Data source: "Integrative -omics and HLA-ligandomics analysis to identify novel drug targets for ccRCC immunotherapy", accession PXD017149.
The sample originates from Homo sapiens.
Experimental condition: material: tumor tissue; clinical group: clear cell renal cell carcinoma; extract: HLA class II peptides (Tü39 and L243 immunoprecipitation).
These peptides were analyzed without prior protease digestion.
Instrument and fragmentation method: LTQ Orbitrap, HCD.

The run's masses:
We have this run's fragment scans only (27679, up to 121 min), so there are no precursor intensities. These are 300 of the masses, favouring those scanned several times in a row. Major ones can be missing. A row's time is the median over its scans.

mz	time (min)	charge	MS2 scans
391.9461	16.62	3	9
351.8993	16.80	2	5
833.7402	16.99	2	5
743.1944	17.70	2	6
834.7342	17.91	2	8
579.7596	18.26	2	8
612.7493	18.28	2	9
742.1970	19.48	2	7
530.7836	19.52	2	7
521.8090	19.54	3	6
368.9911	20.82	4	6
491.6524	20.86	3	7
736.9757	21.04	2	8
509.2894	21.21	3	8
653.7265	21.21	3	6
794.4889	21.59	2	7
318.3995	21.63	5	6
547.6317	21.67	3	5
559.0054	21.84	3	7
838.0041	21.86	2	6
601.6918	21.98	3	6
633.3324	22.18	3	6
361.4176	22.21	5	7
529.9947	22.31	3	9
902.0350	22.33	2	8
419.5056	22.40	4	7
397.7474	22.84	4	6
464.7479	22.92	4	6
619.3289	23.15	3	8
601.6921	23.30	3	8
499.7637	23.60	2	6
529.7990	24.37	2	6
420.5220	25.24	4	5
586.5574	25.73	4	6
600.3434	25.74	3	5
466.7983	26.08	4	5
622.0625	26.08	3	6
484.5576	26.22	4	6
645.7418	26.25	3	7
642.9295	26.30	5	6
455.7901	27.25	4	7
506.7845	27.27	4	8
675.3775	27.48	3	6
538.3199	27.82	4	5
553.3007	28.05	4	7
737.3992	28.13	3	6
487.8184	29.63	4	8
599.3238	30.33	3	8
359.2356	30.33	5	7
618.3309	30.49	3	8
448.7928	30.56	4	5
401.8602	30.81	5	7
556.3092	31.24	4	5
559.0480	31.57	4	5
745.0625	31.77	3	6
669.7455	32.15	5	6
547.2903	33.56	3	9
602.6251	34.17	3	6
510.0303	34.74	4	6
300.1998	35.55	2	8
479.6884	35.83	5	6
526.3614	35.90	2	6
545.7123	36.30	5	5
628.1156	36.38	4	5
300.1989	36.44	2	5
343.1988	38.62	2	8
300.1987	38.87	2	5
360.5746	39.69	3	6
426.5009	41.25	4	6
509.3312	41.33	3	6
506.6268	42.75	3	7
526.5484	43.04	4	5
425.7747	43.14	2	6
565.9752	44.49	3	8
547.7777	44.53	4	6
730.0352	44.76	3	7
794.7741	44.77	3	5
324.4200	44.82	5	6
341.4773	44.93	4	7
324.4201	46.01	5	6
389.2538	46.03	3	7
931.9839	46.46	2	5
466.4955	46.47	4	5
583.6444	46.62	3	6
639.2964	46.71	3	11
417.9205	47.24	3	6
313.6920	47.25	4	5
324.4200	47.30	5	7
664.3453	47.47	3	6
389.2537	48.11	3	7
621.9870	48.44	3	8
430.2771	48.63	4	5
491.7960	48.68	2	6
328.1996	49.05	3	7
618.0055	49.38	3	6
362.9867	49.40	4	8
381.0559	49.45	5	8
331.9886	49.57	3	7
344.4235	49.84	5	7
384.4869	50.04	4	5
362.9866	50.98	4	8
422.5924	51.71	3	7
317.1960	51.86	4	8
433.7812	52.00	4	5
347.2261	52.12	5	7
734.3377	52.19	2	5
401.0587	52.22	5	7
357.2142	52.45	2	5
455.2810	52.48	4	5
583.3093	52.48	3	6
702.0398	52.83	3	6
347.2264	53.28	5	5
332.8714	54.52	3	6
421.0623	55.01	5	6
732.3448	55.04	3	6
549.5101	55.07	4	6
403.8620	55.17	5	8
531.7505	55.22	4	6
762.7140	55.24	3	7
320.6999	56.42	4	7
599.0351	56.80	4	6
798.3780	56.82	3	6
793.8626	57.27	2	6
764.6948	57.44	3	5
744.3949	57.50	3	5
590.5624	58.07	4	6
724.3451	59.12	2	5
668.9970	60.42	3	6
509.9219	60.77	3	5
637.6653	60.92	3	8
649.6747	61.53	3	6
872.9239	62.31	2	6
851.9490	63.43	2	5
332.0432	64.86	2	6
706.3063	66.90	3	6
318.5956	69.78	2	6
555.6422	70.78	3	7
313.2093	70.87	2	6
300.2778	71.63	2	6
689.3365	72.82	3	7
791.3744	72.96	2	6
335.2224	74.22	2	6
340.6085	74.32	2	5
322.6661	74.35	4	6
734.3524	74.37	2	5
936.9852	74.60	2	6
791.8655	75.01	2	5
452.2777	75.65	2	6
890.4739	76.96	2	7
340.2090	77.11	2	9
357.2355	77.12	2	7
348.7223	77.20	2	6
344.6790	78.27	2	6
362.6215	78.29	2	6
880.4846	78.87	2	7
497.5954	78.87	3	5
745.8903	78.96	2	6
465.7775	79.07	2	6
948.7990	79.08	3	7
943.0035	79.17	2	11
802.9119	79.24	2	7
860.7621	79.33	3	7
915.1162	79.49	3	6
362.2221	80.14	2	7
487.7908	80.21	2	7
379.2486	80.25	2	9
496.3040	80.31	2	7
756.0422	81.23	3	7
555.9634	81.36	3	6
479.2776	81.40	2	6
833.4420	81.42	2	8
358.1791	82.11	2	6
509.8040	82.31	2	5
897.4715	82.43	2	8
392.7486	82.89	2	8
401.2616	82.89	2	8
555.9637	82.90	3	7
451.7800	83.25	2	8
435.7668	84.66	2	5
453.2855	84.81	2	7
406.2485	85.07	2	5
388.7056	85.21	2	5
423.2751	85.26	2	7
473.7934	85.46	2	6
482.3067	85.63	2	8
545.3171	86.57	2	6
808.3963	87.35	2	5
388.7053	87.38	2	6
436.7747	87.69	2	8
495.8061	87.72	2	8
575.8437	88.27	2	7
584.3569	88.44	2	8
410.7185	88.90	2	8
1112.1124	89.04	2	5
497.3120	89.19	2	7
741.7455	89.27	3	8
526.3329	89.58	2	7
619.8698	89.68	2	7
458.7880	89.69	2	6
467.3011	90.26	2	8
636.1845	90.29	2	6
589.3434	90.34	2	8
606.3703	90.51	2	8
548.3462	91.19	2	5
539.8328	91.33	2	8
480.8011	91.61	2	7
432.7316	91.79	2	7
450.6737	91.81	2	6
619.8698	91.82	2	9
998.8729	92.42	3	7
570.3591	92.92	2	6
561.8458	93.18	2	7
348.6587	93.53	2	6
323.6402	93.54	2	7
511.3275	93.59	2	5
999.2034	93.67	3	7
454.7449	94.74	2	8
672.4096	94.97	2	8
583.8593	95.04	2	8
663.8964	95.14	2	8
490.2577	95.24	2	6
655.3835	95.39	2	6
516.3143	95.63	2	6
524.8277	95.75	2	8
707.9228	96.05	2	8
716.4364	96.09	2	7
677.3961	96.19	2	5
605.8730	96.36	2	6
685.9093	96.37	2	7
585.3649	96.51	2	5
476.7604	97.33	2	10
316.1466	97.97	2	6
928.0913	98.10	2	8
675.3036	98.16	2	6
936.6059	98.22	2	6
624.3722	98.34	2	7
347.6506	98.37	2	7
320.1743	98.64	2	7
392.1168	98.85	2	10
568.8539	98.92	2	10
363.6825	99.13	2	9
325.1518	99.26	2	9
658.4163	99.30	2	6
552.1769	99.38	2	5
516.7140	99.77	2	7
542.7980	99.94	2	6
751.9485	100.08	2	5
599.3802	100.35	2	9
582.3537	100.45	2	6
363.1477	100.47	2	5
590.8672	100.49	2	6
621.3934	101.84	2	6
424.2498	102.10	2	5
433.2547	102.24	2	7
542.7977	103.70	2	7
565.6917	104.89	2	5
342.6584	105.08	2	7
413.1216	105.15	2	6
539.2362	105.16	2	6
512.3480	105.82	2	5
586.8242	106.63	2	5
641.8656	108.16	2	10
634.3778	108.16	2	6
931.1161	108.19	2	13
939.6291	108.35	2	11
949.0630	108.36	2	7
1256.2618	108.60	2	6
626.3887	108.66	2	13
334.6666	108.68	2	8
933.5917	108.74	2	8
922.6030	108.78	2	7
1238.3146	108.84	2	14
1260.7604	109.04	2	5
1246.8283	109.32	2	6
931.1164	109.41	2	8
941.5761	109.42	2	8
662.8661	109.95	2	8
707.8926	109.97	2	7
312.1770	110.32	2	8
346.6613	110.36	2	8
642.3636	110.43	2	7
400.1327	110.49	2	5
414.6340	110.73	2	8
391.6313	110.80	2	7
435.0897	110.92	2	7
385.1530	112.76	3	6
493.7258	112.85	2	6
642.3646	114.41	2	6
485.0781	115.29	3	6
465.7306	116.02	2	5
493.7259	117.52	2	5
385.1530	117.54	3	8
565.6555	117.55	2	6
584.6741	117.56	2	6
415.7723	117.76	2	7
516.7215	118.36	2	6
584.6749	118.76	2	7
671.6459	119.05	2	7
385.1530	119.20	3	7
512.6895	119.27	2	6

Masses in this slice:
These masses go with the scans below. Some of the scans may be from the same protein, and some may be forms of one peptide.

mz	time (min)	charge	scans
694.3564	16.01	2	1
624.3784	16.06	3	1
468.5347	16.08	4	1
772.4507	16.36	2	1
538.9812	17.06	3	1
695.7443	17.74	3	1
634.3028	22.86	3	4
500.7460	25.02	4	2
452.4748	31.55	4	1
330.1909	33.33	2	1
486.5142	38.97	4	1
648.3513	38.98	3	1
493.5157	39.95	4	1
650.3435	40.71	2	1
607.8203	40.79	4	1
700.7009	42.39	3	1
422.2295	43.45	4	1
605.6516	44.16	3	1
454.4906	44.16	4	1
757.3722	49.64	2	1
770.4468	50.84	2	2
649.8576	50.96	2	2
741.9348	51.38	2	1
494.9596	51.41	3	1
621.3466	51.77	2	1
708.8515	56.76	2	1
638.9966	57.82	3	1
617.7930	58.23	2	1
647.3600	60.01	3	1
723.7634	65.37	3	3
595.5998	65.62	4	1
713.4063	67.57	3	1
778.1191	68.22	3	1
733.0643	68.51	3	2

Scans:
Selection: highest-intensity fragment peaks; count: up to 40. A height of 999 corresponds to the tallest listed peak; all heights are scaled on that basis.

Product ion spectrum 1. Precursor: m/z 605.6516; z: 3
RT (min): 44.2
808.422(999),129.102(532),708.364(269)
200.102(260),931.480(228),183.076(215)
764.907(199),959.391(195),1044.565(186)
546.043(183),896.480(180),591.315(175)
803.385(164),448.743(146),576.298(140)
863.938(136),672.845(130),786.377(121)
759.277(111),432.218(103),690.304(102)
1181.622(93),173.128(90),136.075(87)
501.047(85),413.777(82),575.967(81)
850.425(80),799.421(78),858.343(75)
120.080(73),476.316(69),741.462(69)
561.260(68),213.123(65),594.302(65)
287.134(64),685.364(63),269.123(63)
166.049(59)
Peak labels: Y immonium 136.075; b2-17 183.076; b2 200.102; b3-18 269.123; b3 287.134; y3 432.218; y4 561.260; y9^2+ 591.315; y10^2+ 672.845; y5 690.304; y11^2+ 708.364; y12^2+ 764.907; y13-18^2+ 799.421; y6 803.385; y13^2+ 808.422; y14-17^2+ 863.938; y7 931.480; y8 1044.565; y9 1181.622
Matches: {"AQSIAYHLKIEEQRE": 0.99}

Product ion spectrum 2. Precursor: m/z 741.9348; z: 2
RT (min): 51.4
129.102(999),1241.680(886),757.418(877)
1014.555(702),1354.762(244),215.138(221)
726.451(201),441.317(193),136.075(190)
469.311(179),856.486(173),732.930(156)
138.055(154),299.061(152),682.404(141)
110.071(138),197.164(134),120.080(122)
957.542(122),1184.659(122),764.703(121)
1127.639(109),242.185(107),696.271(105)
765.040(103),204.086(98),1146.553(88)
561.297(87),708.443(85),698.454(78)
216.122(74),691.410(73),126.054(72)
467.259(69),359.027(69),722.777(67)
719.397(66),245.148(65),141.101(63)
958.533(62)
Peak labels: b2 242.185; a5 441.317; b5 469.311; y5 561.297; b14^2+ 682.404; a8 698.454; b8-18 708.443; b8 726.451; precursor-18^2+ 732.930; y7 757.418; y8 856.486; y10 1014.555; y11 1127.639; y12 1184.659; y13 1241.680; y14 1354.762
Matches: {"KIGGIGTVPVGRVET": 0.99}

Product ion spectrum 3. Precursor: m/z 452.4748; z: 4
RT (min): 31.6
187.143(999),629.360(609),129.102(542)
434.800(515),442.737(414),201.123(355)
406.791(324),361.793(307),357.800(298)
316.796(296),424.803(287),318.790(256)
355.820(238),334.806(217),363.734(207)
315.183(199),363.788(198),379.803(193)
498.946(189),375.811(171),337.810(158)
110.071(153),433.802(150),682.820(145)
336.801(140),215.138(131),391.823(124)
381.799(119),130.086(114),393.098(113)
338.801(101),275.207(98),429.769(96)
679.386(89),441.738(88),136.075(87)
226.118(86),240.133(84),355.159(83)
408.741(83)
Peak labels: y1-18 129.102; y1-17 130.086; a2 187.143; b2 215.138; y2 275.207; y5^2+ 315.183; internal EPQ 355.159; y5 629.360; y11^2+ 682.820
Matches: {"TLDIKEDM[Oxidation]SEPQEKK": 0.90}

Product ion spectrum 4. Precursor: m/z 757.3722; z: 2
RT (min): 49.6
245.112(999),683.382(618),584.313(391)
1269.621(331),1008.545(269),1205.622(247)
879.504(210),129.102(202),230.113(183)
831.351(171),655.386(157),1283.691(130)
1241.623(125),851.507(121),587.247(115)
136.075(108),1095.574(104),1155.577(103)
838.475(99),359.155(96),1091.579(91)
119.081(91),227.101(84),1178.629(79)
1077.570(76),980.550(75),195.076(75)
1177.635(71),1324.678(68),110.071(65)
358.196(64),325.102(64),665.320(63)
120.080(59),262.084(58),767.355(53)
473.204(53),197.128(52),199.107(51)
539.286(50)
Peak labels: internal VP 197.128; y2-18 227.101; y2 245.112; internal M[Oxidation]N 262.084; y3 359.155; internal PVEM[Oxidation] 473.204; b5 584.313; internal PVEM[Oxidation]N 587.247; a6 655.386; b6 683.382; y7-64 767.355; y7 831.351; a8 851.507; b8 879.504; a9 980.550; b9 1008.545; b10-64 1091.579; b10 1155.577; b11-64 1205.622; a11 1241.623; b11 1269.621
Matches: {"GQRLEVPVEM[Oxidation]NPE": 0.99}

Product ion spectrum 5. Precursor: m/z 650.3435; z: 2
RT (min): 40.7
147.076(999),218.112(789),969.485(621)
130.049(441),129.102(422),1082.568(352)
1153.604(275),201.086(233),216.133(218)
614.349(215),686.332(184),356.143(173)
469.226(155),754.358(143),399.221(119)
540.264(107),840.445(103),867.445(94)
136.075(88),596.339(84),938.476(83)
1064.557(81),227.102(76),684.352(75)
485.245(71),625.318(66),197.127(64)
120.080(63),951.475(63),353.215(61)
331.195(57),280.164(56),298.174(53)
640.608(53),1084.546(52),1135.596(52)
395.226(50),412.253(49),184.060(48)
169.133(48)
Peak labels: y1-17 130.049; y1 147.076; internal PV-28 169.133; internal PV 197.127; y2-17 201.086; b2 216.133; y2 218.112; internal PE 227.102; internal PVT-18 280.164; internal PVT 298.174; y3 331.195; internal PEE 356.143; b4-17 395.226; internal PVTT 399.221; b4 412.253; internal PEEI 469.226; b9^2+ 485.245; internal PEEIA 540.264; b6-18 596.339; b6 614.349; internal PVTTPE 625.318; y6 686.332; b8 840.445; b9-18 951.475; b9 969.485; b10-18 1064.557; b10 1082.568; y10 1084.546; b11-18 1135.596; b11 1153.604
Matches: {"SKPVTTPEEIAQ": 0.99}

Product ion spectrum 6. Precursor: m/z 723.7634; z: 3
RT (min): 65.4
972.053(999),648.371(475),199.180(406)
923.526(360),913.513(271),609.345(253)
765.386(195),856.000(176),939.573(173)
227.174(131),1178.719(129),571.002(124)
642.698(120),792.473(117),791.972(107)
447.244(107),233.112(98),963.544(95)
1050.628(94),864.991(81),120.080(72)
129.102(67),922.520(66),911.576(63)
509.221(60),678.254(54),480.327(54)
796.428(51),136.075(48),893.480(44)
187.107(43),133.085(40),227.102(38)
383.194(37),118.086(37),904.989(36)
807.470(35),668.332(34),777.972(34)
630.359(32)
Peak labels: y1 118.086; a2 199.180; b2 227.174; y2 233.112; internal PLRL 480.327; y17^3+ 648.371; internal PTRPTD 668.332; y16^2+ 923.526; y17-17^2+ 963.544; y17^2+ 972.053; y9 1050.628; y10 1178.719
Matches: {"ILPPTRPTDKPLRLPLQDV": 0.90}

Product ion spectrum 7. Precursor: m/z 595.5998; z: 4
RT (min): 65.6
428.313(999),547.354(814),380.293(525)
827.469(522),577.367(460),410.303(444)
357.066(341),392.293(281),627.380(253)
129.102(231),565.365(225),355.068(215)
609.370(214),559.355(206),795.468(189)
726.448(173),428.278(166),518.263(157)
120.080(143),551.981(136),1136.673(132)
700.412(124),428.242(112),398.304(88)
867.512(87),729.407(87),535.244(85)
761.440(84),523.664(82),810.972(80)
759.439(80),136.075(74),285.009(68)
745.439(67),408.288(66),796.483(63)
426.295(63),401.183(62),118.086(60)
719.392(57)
Peak labels: y1 118.086; internal PGM[Oxidation]V 401.183; y5 518.263; y16^3+ 551.981; b7-18 609.370; b7 627.380; b8 726.448; y14^2+ 729.407; y7 759.439; b16^2+ 761.440; y16-64^2+ 795.468; b17^2+ 810.972; y16^2+ 827.469; b18^2+ 867.512
Matches: {"KIGGIGTVPVGRVETGVLKPGM[Oxidation]VV": 0.90}

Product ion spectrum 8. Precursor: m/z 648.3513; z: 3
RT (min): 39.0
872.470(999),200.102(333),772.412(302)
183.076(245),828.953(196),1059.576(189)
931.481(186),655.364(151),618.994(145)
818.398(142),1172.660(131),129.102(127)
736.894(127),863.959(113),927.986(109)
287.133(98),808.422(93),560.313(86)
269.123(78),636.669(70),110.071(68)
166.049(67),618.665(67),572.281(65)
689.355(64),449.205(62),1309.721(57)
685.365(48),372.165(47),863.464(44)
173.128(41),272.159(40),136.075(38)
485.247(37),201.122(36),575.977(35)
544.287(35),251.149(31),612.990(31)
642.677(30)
Compared with scan 1, the neutral mass is about 128.10 Da heavier. The peaks in common include that scan's b2 and b3. Moved by the same mass: that scan's y3 to 560.313 (y4 here), y4 to 689.355 (y5 here), y5 to 818.398 (y6 here), y6 to 931.481 (y7 here), y7 to 1059.576 (y8 here).
Peak labels: H immonium 110.071; y1-18 129.102; Y immonium 136.075; internal SI-28 173.128; b2-17 183.076; b2 200.102; internal SI 201.122; internal HL 251.149; b3-18 269.123; internal SIA 272.159; b3 287.133; internal AYH 372.165; internal IAYH 485.247; y4 560.313; precursor-17^3+ 642.677; y10^2+ 655.364; y5 689.355; y11^2+ 736.894; y12^2+ 772.412; y6 818.398; y13^2+ 828.953; y14-18^2+ 863.464; y14-17^2+ 863.959; y14^2+ 872.470; y15-17^2+ 927.986; y7 931.481; y8 1059.576; y9 1172.660; y10 1309.721
Matches: {"AQSIAYHLKIEEQREK": 0.99}

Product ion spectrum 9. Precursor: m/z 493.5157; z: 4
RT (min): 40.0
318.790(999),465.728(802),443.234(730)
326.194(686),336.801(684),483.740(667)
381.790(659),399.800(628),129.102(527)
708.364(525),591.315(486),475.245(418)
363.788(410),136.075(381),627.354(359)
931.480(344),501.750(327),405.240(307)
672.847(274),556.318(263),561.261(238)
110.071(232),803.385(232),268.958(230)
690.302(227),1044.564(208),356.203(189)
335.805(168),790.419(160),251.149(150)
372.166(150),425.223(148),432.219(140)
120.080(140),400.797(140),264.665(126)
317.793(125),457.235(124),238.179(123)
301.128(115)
Compared with scan 1, the neutral mass is about 156.10 Da heavier. Recurring here: scan 1's y4, y5, y6, y7, y8, y9^2+, y10^2+ and y11^2+. Moved by the same mass: scan 1's b2 to 356.203 (b3 here), b3 to 443.234 (b4 here).
Peak labels: H immonium 110.071; Y immonium 136.075; b3 356.203; internal AYH 372.166; b4-18 425.223; y3 432.219; b4 443.234; y7-18^2+ 457.235; b5 556.318; y4 561.261; y9^2+ 591.315; b6 627.354; y10^2+ 672.847; y5 690.302; y11^2+ 708.364; b7 790.419; y6 803.385; y7 931.480; y8 1044.564
Matches: {"RAQSIAYHLKIEEQRE": 0.99}

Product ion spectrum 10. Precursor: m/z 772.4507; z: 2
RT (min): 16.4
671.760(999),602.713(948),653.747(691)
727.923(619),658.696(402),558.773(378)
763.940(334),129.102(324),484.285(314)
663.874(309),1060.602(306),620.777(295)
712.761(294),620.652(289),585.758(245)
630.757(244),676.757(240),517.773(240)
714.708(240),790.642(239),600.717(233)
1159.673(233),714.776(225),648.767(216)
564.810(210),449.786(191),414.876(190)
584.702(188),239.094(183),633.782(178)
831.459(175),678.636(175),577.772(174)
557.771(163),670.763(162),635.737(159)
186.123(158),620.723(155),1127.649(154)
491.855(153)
Peak labels: b6 484.285; b14^2+ 663.874; b15^2+ 727.923; precursor-17^2+ 763.940; y8 831.459; y10 1060.602; b12 1127.649; y11 1159.673
Matches: {"AGAGKVTKSAQKAQKA": 0.90}

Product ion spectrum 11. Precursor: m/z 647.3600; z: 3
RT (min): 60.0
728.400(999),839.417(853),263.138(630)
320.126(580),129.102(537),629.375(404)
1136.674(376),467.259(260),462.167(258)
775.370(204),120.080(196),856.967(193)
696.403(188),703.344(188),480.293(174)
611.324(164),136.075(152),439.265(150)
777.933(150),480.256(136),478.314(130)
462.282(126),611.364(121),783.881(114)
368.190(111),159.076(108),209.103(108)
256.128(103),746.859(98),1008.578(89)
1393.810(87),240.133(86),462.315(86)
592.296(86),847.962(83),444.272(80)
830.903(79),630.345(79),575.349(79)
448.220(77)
Peak labels: y2-64 159.076; y3-64 256.128; y3 320.126; b5-18 368.190; y4 448.220; b6-18 467.259; y12^2+ 630.345; y14-64^2+ 696.403; y14^2+ 728.400; y15^2+ 777.933; y17-18^2+ 847.962; y17^2+ 856.967
Matches: {"GGIGTVPVGRVETGVLKPGM[Oxidation]": 0.85}

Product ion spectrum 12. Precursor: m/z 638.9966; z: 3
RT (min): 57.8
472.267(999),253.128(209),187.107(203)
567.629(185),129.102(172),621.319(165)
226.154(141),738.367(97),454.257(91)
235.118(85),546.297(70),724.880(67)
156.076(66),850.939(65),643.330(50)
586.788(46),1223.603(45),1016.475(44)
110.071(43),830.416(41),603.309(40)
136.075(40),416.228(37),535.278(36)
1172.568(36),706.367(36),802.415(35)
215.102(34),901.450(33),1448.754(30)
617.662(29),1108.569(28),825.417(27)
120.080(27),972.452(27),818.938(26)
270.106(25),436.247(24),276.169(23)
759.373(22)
Peak labels: H immonium 110.071; y1 156.076; y11^2+ 586.788; y12^2+ 643.330; a8 802.415; b8 830.416; b9 901.450; y11 1172.568
Matches: {"SLDKEGLSALSWACLKGH": 0.90}

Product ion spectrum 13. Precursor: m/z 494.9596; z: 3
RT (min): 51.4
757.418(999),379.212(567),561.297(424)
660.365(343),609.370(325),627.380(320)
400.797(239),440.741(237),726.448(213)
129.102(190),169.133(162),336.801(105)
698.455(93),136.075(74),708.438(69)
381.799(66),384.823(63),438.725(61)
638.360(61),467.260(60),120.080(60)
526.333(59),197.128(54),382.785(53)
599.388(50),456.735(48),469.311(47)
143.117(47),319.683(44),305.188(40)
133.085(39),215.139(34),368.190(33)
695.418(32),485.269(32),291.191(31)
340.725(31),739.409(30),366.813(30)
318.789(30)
The same neutral mass as scan 2, in a different charge state and at about the same time. Recurring here: that scan's b5, b8, y5 and y7.
Peak labels: internal VP-28 169.133; internal VP 197.128; b7-18^2+ 305.188; y7^2+ 379.212; b5 469.311; b6 526.333; y5 561.297; a7 599.388; b7-18 609.370; b7 627.380; internal PVGRVE 638.360; y6 660.365; a8 698.455; b8-18 708.438; b8 726.448; y7-18 739.409; y7 757.418
Matches: {"KIGGIGTVPVGRVET": 0.90}

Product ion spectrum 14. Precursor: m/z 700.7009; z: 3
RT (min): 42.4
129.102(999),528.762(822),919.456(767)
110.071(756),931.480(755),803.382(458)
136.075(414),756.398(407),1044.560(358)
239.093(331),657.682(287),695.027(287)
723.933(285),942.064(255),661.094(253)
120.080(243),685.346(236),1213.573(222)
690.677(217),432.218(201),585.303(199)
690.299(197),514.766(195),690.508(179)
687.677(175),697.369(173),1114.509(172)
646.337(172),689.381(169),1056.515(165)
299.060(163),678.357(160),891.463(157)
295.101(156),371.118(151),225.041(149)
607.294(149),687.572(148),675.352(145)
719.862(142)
Against scan 9, this peptide measures about 129.05 Da heavier. Recurring here: scan 9's y3, y5, y6, y7 and y8. Shifted by that mass: that scan's b6 to 756.398 (b7 here), b7 to 919.456 (b8 here).
Peak labels: H immonium 110.071; Y immonium 136.075; y3 432.218; b9^2+ 528.762; b10^2+ 585.303; y16^3+ 657.682; y5 690.299; precursor-17^3+ 695.027; b7 756.398; y6 803.382; a8 891.463; b8 919.456; y7 931.480; y8 1044.560; b9 1056.515
Matches: {"ERAQSIAYHLKIEEQRE": 0.90}

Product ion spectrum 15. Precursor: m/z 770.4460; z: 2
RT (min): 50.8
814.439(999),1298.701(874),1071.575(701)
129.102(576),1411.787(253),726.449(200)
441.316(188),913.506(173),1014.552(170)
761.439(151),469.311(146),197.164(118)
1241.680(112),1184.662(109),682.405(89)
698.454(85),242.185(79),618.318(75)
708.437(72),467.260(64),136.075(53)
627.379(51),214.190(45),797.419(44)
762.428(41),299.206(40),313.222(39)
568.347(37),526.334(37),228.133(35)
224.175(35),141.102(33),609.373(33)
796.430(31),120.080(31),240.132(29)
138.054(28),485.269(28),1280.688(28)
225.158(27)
Compared with scan 13, this peptide measures about 57.02 Da heavier. Shared peaks include scan 13's b5, b6, b7 and b8. Shifted by that mass: scan 13's y5 to 618.318 (y6 here), y7 to 814.439 (y8 here).
Peak labels: a2 214.190; b2-18 224.175; b2-17 225.158; internal IGG 228.133; b2 242.185; b3 299.206; a5 441.316; b5 469.311; b6 526.334; b12^2+ 568.347; b7-18 609.373; y6 618.318; b7 627.379; b14^2+ 682.405; a8 698.454; b8-18 708.437; b8 726.449; precursor-18^2+ 761.439; y8-18 796.430; y8-17 797.419; y8 814.439; y9 913.506; y10 1014.552; y11 1071.575; y12 1184.662; y13 1241.680; y14-18 1280.688; y14 1298.701; y15 1411.787
Matches: {"KIGGIGTVPVGRVETG": 0.99}

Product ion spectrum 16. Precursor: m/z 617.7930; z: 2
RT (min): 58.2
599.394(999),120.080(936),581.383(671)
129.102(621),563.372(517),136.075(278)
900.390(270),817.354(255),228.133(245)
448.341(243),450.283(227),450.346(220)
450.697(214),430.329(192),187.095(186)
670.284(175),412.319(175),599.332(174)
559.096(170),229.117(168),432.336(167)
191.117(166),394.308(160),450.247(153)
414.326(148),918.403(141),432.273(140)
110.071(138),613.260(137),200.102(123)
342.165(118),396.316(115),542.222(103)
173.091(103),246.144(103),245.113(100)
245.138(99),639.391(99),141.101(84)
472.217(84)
Peak labels: F immonium 120.080; internal AAG 200.102; y2-18 228.133; y2-17 229.117; y2 246.144; b5 542.222; b6 613.260; b7 670.284; b8 817.354; b9-18 900.390; b9 918.403
Matches: {"PPM[Oxidation]EAAGFTAQV": 0.99}

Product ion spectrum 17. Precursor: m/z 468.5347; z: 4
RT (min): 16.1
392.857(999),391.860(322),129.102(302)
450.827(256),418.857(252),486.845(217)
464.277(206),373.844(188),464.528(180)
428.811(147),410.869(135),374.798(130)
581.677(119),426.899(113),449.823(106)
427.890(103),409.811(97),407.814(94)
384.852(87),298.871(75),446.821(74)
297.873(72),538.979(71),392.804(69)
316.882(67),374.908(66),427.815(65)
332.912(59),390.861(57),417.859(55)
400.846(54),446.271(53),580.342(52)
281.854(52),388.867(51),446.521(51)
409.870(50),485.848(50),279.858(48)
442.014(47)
Peak labels: b2^2+ 129.102; precursor-17^4+ 464.277; precursor-17^4+ M+1 464.528; y17^3+ 538.979; y11^2+ 580.342; y18^3+ 581.677
Matches: {"KKAAGAGKVTKSAQKAQKA": 0.55}

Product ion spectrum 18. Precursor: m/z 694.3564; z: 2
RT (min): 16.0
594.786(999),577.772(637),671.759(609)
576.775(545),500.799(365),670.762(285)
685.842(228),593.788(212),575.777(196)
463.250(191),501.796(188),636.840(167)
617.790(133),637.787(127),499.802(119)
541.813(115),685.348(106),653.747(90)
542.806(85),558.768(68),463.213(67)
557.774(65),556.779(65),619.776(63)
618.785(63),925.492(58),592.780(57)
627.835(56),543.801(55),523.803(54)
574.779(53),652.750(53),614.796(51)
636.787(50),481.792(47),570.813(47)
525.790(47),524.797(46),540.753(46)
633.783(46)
Peak labels: y4 463.213; b9^2+ 463.250; b11^2+ 570.813; b12^2+ 627.835; precursor-18^2+ 685.348; precursor-17^2+ 685.842; b9 925.492
Matches: {"VRRGNVAGDSKND": 0.90}

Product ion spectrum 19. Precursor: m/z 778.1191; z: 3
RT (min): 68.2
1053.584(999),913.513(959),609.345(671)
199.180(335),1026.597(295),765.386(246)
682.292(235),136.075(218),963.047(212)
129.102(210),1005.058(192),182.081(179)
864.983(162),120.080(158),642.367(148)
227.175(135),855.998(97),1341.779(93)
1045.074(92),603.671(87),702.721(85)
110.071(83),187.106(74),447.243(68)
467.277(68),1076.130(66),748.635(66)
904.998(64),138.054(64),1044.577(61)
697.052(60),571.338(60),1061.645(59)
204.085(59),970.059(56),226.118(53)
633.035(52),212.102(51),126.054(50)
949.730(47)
Against scan 6, the neutral mass is about 163.07 Da heavier. Shared peaks include that scan's b2. Shifted by that mass, divided by the ion's charge: scan 6's y10 to 1341.779 (y11 here), y16^2+ to 1005.058 (y17^2+ here), y17^2+ to 1053.584 (y18^2+ here), y17^3+ to 702.721 (y18^3+ here).
Peak labels: Y immonium 136.075; y1 182.081; a2 199.180; b2 227.175; y18^3+ 702.721; y17^2+ 1005.058; b18^2+ 1026.597; y18-18^2+ 1044.577; y18-17^2+ 1045.074; y18^2+ 1053.584; b19^2+ 1076.130; y11 1341.779
Matches: {"ILPPTRPTDKPLRLPLQDVY": 0.90}

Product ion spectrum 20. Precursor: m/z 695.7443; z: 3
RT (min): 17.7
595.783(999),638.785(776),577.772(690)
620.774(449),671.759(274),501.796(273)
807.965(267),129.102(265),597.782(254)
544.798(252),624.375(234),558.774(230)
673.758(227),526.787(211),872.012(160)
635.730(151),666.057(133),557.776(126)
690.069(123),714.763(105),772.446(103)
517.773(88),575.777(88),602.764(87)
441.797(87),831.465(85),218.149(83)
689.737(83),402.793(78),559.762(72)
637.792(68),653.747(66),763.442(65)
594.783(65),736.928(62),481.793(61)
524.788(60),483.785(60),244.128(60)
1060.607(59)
Peak labels: y2 218.149; y19^3+ 624.375; precursor-18^3+ 689.737; precursor-17^3+ 690.069; y15^2+ 736.928; y16-18^2+ 763.442; y16^2+ 772.446; y17^2+ 807.965; y8 831.465; y18^2+ 872.012; y10 1060.607
Matches: {"VDKKAAGAGKVTKSAQKAQKA": 0.90}

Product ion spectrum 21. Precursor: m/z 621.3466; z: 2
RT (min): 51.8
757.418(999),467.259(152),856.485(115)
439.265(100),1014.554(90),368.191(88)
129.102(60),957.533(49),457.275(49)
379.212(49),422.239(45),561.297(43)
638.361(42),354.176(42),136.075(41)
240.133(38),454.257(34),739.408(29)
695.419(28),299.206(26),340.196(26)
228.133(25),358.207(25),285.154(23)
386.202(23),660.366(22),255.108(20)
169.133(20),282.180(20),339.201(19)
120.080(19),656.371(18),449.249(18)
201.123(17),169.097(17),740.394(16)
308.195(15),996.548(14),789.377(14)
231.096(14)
Against scan 2, the neutral mass is about 241.18 Da lighter. The peaks in common include that scan's y5, y7, y8 and y10. Shifted by that mass: scan 2's b5 to 228.133 (b3 here).
Peak labels: internal TV 201.123; b3 228.133; y2-18 231.096; b4 285.154; a5 358.207; b5-18 368.191; y7^2+ 379.212; b5 386.202; b6-18 467.259; y5 561.297; internal PVGRVE 638.361; y6 660.366; y7-18 739.408; y7-17 740.394; y7 757.418; y8 856.485; y9 957.533; y10-18 996.548; y10 1014.554
Matches: {"GGIGTVPVGRVET": 0.99}

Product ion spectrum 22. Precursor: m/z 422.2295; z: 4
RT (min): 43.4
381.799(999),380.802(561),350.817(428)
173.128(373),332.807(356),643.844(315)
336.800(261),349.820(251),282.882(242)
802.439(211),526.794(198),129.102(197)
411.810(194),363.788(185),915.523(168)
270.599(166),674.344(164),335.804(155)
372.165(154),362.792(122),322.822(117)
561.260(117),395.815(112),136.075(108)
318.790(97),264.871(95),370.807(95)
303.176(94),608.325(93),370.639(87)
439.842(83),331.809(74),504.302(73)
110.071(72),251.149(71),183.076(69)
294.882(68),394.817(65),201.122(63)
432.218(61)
Compared with scan 1, the neutral mass is about 129.04 Da lighter. Moved by the same mass: that scan's y3 to 303.176 (y2 here), y4 to 432.218 (y3 here), y5 to 561.260 (y4 here), y6 to 674.344 (y5 here), y7 to 802.439 (y6 here).
Peak labels: H immonium 110.071; Y immonium 136.075; b2-17 183.076; y2 303.176; internal AYH 372.165; y3 432.218; y8^2+ 526.794; y4 561.260; y9^2+ 608.325; y10^2+ 643.844; y5 674.344; y6 802.439; y7 915.523
Matches: {"AQSIAYHLKIEEQR": 0.99}

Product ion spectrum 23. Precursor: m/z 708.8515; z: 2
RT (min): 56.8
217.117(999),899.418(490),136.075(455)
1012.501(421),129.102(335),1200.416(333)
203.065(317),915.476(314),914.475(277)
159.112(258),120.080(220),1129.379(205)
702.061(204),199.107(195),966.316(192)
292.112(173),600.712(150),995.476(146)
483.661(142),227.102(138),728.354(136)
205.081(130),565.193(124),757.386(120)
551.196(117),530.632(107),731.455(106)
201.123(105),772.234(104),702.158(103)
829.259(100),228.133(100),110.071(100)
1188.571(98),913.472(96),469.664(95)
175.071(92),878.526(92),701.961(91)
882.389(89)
Peak labels: y2 205.081; y3 292.112; b7 728.354; b9-17 882.389; b9 899.418; b10-17 995.476; b10 1012.501
Matches: {"ANGDKEIGNIISDA": 0.90}

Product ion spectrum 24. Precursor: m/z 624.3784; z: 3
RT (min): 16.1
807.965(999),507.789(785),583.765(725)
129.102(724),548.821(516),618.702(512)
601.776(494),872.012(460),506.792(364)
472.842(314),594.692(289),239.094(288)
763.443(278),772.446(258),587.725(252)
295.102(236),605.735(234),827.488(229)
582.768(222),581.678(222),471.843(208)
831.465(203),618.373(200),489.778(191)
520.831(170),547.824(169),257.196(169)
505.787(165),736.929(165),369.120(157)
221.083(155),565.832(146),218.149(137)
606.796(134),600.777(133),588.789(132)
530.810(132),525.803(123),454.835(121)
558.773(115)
Against scan 20, the neutral mass is about 214.10 Da lighter. Recurring here: scan 20's y2, y8, y15^2+, y16^2+, y17^2+ and y18^2+.
Peak labels: b2^2+ 129.102; y2 218.149; b2 257.196; b11^2+ 520.831; y10^2+ 530.810; y18^3+ 581.678; precursor-18^3+ 618.373; precursor-17^3+ 618.702; y15^2+ 736.929; y16-18^2+ 763.443; y16^2+ 772.446; y17^2+ 807.965; b17^2+ 827.488; y8 831.465; y18^2+ 872.012
Matches: {"KKAAGAGKVTKSAQKAQKA": 0.90}

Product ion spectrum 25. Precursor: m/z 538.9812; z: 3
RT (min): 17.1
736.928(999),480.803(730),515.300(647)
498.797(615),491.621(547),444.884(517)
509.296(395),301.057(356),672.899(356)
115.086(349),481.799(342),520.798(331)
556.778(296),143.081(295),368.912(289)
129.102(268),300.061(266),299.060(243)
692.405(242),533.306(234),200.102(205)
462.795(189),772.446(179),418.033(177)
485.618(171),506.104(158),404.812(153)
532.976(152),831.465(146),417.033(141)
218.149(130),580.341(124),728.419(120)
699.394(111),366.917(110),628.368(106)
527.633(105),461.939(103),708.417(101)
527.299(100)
Against scan 24, this peptide measures about 256.19 Da lighter. Recurring here: scan 24's y2, y8, y15^2+ and y16^2+. Moved by the same mass, divided by the ion's charge: scan 24's b17^2+ to 699.394 (b15^2+ here).
Peak labels: a2 115.086; b2 143.081; b3 200.102; y2 218.149; y15^3+ 491.621; y16^3+ 515.300; precursor-18^3+ 532.976; precursor-17^3+ 533.306; y11^2+ 580.341; y13^2+ 672.899; b15^2+ 699.394; y14^2+ 708.417; y15-17^2+ 728.419; y15^2+ 736.928; y16^2+ 772.446; y8 831.465
Matches: {"AAGAGKVTKSAQKAQKA": 0.90}

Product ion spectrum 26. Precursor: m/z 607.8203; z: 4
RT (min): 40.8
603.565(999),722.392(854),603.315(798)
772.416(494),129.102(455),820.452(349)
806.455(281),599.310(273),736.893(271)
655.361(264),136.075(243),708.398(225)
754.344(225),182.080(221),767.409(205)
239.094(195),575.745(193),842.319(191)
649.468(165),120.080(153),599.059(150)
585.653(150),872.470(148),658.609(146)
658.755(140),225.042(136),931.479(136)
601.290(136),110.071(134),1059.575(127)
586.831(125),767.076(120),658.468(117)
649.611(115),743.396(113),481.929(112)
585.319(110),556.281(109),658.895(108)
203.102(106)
Against scan 8, the neutral mass is about 485.22 Da heavier. Shared peaks include that scan's y7, y8, y10^2+, y11^2+, y12^2+ and y14^2+.
Peak labels: H immonium 110.071; y1-18 129.102; Y immonium 136.075; y9^2+ 586.831; precursor-18^4+ 603.315; precursor-17^4+ 603.565; y10^2+ 655.361; y11^2+ 736.893; y18^3+ 743.396; b7-18 754.344; y19^3+ 767.076; y19^3+ M+1 767.409; y12^2+ 772.416; y14^2+ 872.470; y7 931.479; y8 1059.575
Matches: {"EAERAQSIAYHLKIEEQREK": 0.90}

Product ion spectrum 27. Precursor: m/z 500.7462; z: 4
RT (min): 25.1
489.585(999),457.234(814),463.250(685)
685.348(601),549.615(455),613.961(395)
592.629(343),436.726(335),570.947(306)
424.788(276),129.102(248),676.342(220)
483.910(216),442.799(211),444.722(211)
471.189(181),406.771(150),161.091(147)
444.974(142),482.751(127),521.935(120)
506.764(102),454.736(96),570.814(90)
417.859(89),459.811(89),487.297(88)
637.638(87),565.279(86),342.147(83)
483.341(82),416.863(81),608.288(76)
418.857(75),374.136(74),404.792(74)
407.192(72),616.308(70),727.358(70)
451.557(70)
Peak labels: y2 161.091; internal PPM[Oxidation] 342.147; internal PM[Oxidation]E 374.136; b9-17^2+ 454.736; b13^3+ 457.234; b9^2+ 463.250; internal PPM[Oxidation]E 471.189; b14^3+ 489.585; b10^2+ 506.764; b15^3+ 521.935; b11^2+ 570.814; b16^3+ 570.947; b17^3+ 613.961; b18^3+ 637.638; b13-18^2+ 676.342; b13^2+ 685.348
Matches: {"VRRGNVAGDSKNDPPM[Oxidation]EAA": 0.99}

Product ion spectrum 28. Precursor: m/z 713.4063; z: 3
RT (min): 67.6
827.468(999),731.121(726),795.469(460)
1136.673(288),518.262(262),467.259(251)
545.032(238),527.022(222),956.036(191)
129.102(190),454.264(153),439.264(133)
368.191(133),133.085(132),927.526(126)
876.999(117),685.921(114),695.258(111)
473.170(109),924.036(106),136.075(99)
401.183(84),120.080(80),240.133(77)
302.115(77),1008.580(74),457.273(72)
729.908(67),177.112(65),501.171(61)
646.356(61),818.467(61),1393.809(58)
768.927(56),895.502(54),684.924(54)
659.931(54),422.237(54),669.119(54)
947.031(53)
Compared with scan 11, the neutral mass is about 198.14 Da heavier. Moved by the same mass, divided by the ion's charge: that scan's y3 to 518.262 (y5 here), y4 to 646.356 (y6 here), y14^2+ to 827.468 (y16^2+ here), y15^2+ to 876.999 (y17^2+ here), y17^2+ to 956.036 (y19^2+ here).
Peak labels: internal PGM[Oxidation] 302.115; b5-18 368.191; internal PGM[Oxidation]V 401.183; y5-64 454.264; b6-18 467.259; y5 518.262; y6 646.356; y16-64^2+ 795.469; y16-18^2+ 818.467; y16^2+ 827.468; y17^2+ 876.999; y19-64^2+ 924.036; y18^2+ 927.526; y19-18^2+ 947.031; y19^2+ 956.036; y14-64 1393.809
Matches: {"GGIGTVPVGRVETGVLKPGM[Oxidation]VV": 0.90}

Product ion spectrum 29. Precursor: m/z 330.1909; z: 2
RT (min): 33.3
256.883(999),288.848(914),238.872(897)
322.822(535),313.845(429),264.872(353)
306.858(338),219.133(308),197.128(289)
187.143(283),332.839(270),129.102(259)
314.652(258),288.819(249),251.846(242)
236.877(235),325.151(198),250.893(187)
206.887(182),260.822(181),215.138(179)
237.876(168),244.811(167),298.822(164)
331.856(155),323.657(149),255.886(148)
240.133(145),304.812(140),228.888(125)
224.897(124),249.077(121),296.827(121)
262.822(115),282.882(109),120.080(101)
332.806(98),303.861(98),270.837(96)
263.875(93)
Peak labels: no assignments
Matches: none found

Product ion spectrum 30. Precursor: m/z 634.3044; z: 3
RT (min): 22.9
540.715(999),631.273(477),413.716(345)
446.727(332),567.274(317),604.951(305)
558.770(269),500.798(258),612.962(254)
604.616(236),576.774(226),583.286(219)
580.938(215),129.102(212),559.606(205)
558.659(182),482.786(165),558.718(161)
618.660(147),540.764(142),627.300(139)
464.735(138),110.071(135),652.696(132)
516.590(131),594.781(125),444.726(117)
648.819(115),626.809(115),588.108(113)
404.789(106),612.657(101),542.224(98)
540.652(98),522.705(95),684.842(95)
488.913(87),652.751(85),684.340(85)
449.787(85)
Peak labels: b8^2+ 413.716; y6-64 567.274; b12-18^2+ 626.809; b12-17^2+ 627.300; y6 631.273; b13^2+ 684.340; b13^2+ M+1 684.842
Matches: {"RRGNVAGDSKNDPPM[Oxidation]EAA": 0.60}

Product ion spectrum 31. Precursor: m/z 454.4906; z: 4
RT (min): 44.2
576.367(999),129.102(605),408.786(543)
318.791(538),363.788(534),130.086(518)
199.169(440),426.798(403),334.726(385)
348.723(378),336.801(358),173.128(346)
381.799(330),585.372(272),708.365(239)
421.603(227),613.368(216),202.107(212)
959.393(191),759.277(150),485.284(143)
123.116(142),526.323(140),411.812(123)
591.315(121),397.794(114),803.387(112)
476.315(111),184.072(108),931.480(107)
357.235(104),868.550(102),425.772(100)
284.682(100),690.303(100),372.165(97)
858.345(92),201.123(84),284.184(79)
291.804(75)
Same neutral mass as scan 1, in a different charge state and at about the same time. Shared peaks include scan 1's y5, y6, y7, y9^2+ and y11^2+.
Peak labels: y9^2+ 591.315; y5 690.303; y11^2+ 708.365; y6 803.387; y7 931.480
Matches: {"AQSIAYHLKIEEQRE": 0.90}

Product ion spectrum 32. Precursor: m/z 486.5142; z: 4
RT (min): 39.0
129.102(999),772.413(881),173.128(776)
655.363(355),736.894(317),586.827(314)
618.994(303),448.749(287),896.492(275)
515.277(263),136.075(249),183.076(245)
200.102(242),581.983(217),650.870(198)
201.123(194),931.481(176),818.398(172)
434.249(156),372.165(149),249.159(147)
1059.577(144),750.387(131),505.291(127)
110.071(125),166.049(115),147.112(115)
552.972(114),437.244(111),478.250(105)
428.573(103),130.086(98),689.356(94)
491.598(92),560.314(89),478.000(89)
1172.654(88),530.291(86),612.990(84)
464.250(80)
Same neutral mass as scan 8, in a different charge state and at about the same time. The peaks in common include scan 8's y5, y6, y7, y8, y9, y10^2+, y11^2+ and y12^2+.
Peak labels: H immonium 110.071; y1-18 129.102; y1-17 130.086; Y immonium 136.075; y1 147.112; internal SI-28 173.128; b2-17 183.076; b2 200.102; internal SI 201.123; internal AYH 372.165; y10^3+ 437.244; y11^3+ 491.598; y12^3+ 515.277; y8^2+ 530.291; y13^3+ 552.972; y4 560.314; y14^3+ 581.983; y10^2+ 655.363; y5 689.356; y11^2+ 736.894; y12^2+ 772.413; y6 818.398; y7 931.481; y8 1059.577; y9 1172.654
Matches: {"AQSIAYHLKIEEQREK": 0.99}

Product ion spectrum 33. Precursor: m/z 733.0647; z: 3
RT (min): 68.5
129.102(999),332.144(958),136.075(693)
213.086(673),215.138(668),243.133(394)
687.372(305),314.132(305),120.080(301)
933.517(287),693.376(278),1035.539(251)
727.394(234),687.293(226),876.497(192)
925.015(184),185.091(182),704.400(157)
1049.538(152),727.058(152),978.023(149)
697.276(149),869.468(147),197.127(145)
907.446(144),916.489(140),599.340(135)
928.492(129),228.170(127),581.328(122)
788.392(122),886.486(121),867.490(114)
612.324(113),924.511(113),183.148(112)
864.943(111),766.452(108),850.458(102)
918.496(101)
Peak labels: Y immonium 136.075; internal PD-28 185.091; internal PD 213.086; a2 215.138; internal VK 228.170; b2 243.133; y3-18 314.132; y3 332.144; b5-18 581.328; b5 599.340; precursor-18^3+ 727.058; precursor-18^3+ M+1 727.394; b13^2+ 766.452; b15-18^2+ 867.490; b15^2+ 876.497; b8 886.486; y8 907.446; b16-18^2+ 924.511; b16-17^2+ 925.015; y16^2+ 928.492; b16^2+ 933.517; y17^2+ 978.023; y9 1035.539; b9 1049.538
Matches: {"EIVKEVSTYIKKIGYNPDT": 0.99}

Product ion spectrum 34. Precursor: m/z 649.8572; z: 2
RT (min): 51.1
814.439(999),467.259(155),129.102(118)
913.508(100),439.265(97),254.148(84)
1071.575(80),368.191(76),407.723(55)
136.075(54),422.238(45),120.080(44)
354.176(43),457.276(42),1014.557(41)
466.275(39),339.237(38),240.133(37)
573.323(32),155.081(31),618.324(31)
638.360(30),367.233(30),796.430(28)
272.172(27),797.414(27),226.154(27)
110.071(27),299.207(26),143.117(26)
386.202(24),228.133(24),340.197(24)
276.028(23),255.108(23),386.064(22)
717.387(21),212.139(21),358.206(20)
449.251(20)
Compared with scan 21, this peptide measures about 57.02 Da heavier. Recurring here: that scan's b3 and b5. Shifted by that mass, divided by the ion's charge: that scan's y5 to 618.324 (y6 here), y6 to 717.387 (y7 here), y7 to 814.439 (y8 here), y7^2+ to 407.723 (y8^2+ here), y8 to 913.508 (y9 here).
Peak labels: b3 228.133; internal PVG 254.148; a5 358.206; b5-18 368.191; b5 386.202; y8^2+ 407.723; b6-18 467.259; y6 618.324; internal PVGRVE 638.360; y7 717.387; y8-18 796.430; y8-17 797.414; y8 814.439; y9 913.508; y10 1014.557; y11 1071.575
Matches: {"GGIGTVPVGRVETG": 0.90}

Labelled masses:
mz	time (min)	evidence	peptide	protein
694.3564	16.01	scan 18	VRRGNVAGDSKND	EEF1A1 (or a close relative)
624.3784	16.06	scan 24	KKAAGAGKVTKSAQKAQKA	EEF1A1 (or a close relative)
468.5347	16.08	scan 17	KKAAGAGKVTKSAQKAQKA (uncertain)	EEF1A1 (or a close relative), if the peptide is right
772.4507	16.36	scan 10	AGAGKVTKSAQKAQKA	EEF1A1 (or a close relative)
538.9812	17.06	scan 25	AAGAGKVTKSAQKAQKA	EEF1A1 (or a close relative)
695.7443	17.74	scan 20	VDKKAAGAGKVTKSAQKAQKA	EEF1A1 (or a close relative)
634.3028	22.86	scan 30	RRGNVAGDSKNDPPM[Oxidation]EAA (uncertain)	EEF1A1 (or a close relative), if the peptide is right
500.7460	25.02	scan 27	VRRGNVAGDSKNDPPM[Oxidation]EAA	EEF1A1 (or a close relative)
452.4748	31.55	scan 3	TLDIKEDM[Oxidation]SEPQEKK	SPARCL1
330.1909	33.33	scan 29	unknown	-
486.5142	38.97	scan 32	AQSIAYHLKIEEQREK	SPARCL1
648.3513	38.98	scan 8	AQSIAYHLKIEEQREK	SPARCL1
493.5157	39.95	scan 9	RAQSIAYHLKIEEQRE	SPARCL1
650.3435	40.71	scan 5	SKPVTTPEEIAQ	HSPD1
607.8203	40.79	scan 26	EAERAQSIAYHLKIEEQREK	SPARCL1
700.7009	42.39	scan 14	ERAQSIAYHLKIEEQRE	SPARCL1
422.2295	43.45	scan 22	AQSIAYHLKIEEQR	SPARCL1
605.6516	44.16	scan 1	AQSIAYHLKIEEQRE	SPARCL1
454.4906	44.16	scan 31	AQSIAYHLKIEEQRE	SPARCL1
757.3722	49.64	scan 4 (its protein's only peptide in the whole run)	GQRLEVPVEM[Oxidation]NPE	BCAM (rests on one peptide)
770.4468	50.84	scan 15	KIGGIGTVPVGRVETG	EEF1A1 (or a close relative)
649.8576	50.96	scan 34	GGIGTVPVGRVETG	EEF1A1 (or a close relative)
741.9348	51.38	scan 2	KIGGIGTVPVGRVET	EEF1A1 (or a close relative)
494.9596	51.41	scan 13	KIGGIGTVPVGRVET	EEF1A1 (or a close relative)
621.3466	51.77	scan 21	GGIGTVPVGRVET	EEF1A1 (or a close relative)
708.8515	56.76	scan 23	ANGDKEIGNIISDA	HSPD1
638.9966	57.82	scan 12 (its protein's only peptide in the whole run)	SLDKEGLSALSWACLKGH	TANC1 (rests on one peptide)
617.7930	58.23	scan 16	PPM[Oxidation]EAAGFTAQV	EEF1A1 (or a close relative)
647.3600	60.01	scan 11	GGIGTVPVGRVETGVLKPGM[Oxidation]	EEF1A1 (or a close relative)
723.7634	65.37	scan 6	ILPPTRPTDKPLRLPLQDV	EEF1A1 (or a close relative)
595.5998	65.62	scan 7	KIGGIGTVPVGRVETGVLKPGM[Oxidation]VV	EEF1A1 (or a close relative)
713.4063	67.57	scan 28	GGIGTVPVGRVETGVLKPGM[Oxidation]VV	EEF1A1 (or a close relative)
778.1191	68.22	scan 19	ILPPTRPTDKPLRLPLQDVY	EEF1A1 (or a close relative)
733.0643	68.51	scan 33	EIVKEVSTYIKKIGYNPDT	EEF1A1 (or a close relative)

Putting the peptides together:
- Scans 1, 3, 8, 9, 14, 22, 26, 31 and 32: 7 peptides of SPARC-like protein 1 (SPARCL1, Q14515). These scans cover residues 119-133 and 370-389 of its 664 residues.
- Scans 2, 6, 7, 10, 11, 13, 15, 16, 18, 19, 20, 21, 24, 25, 27, 28, 33 and 34: 17 peptides of Elongation factor 1-alpha 1 (EEF1A1, P68104). These scans cover residues 169-187, 235-278, 320-344 and 441-461 of its 462 residues. Each could also come from a close relative. Scans 17 and 30 may belong here too.
- Scans 5 and 23: 2 peptides of 60 kDa heat shock protein, mitochondrial (HSPD1, P10809). These scans cover residues 159-170 and 176-189 of its 573 residues.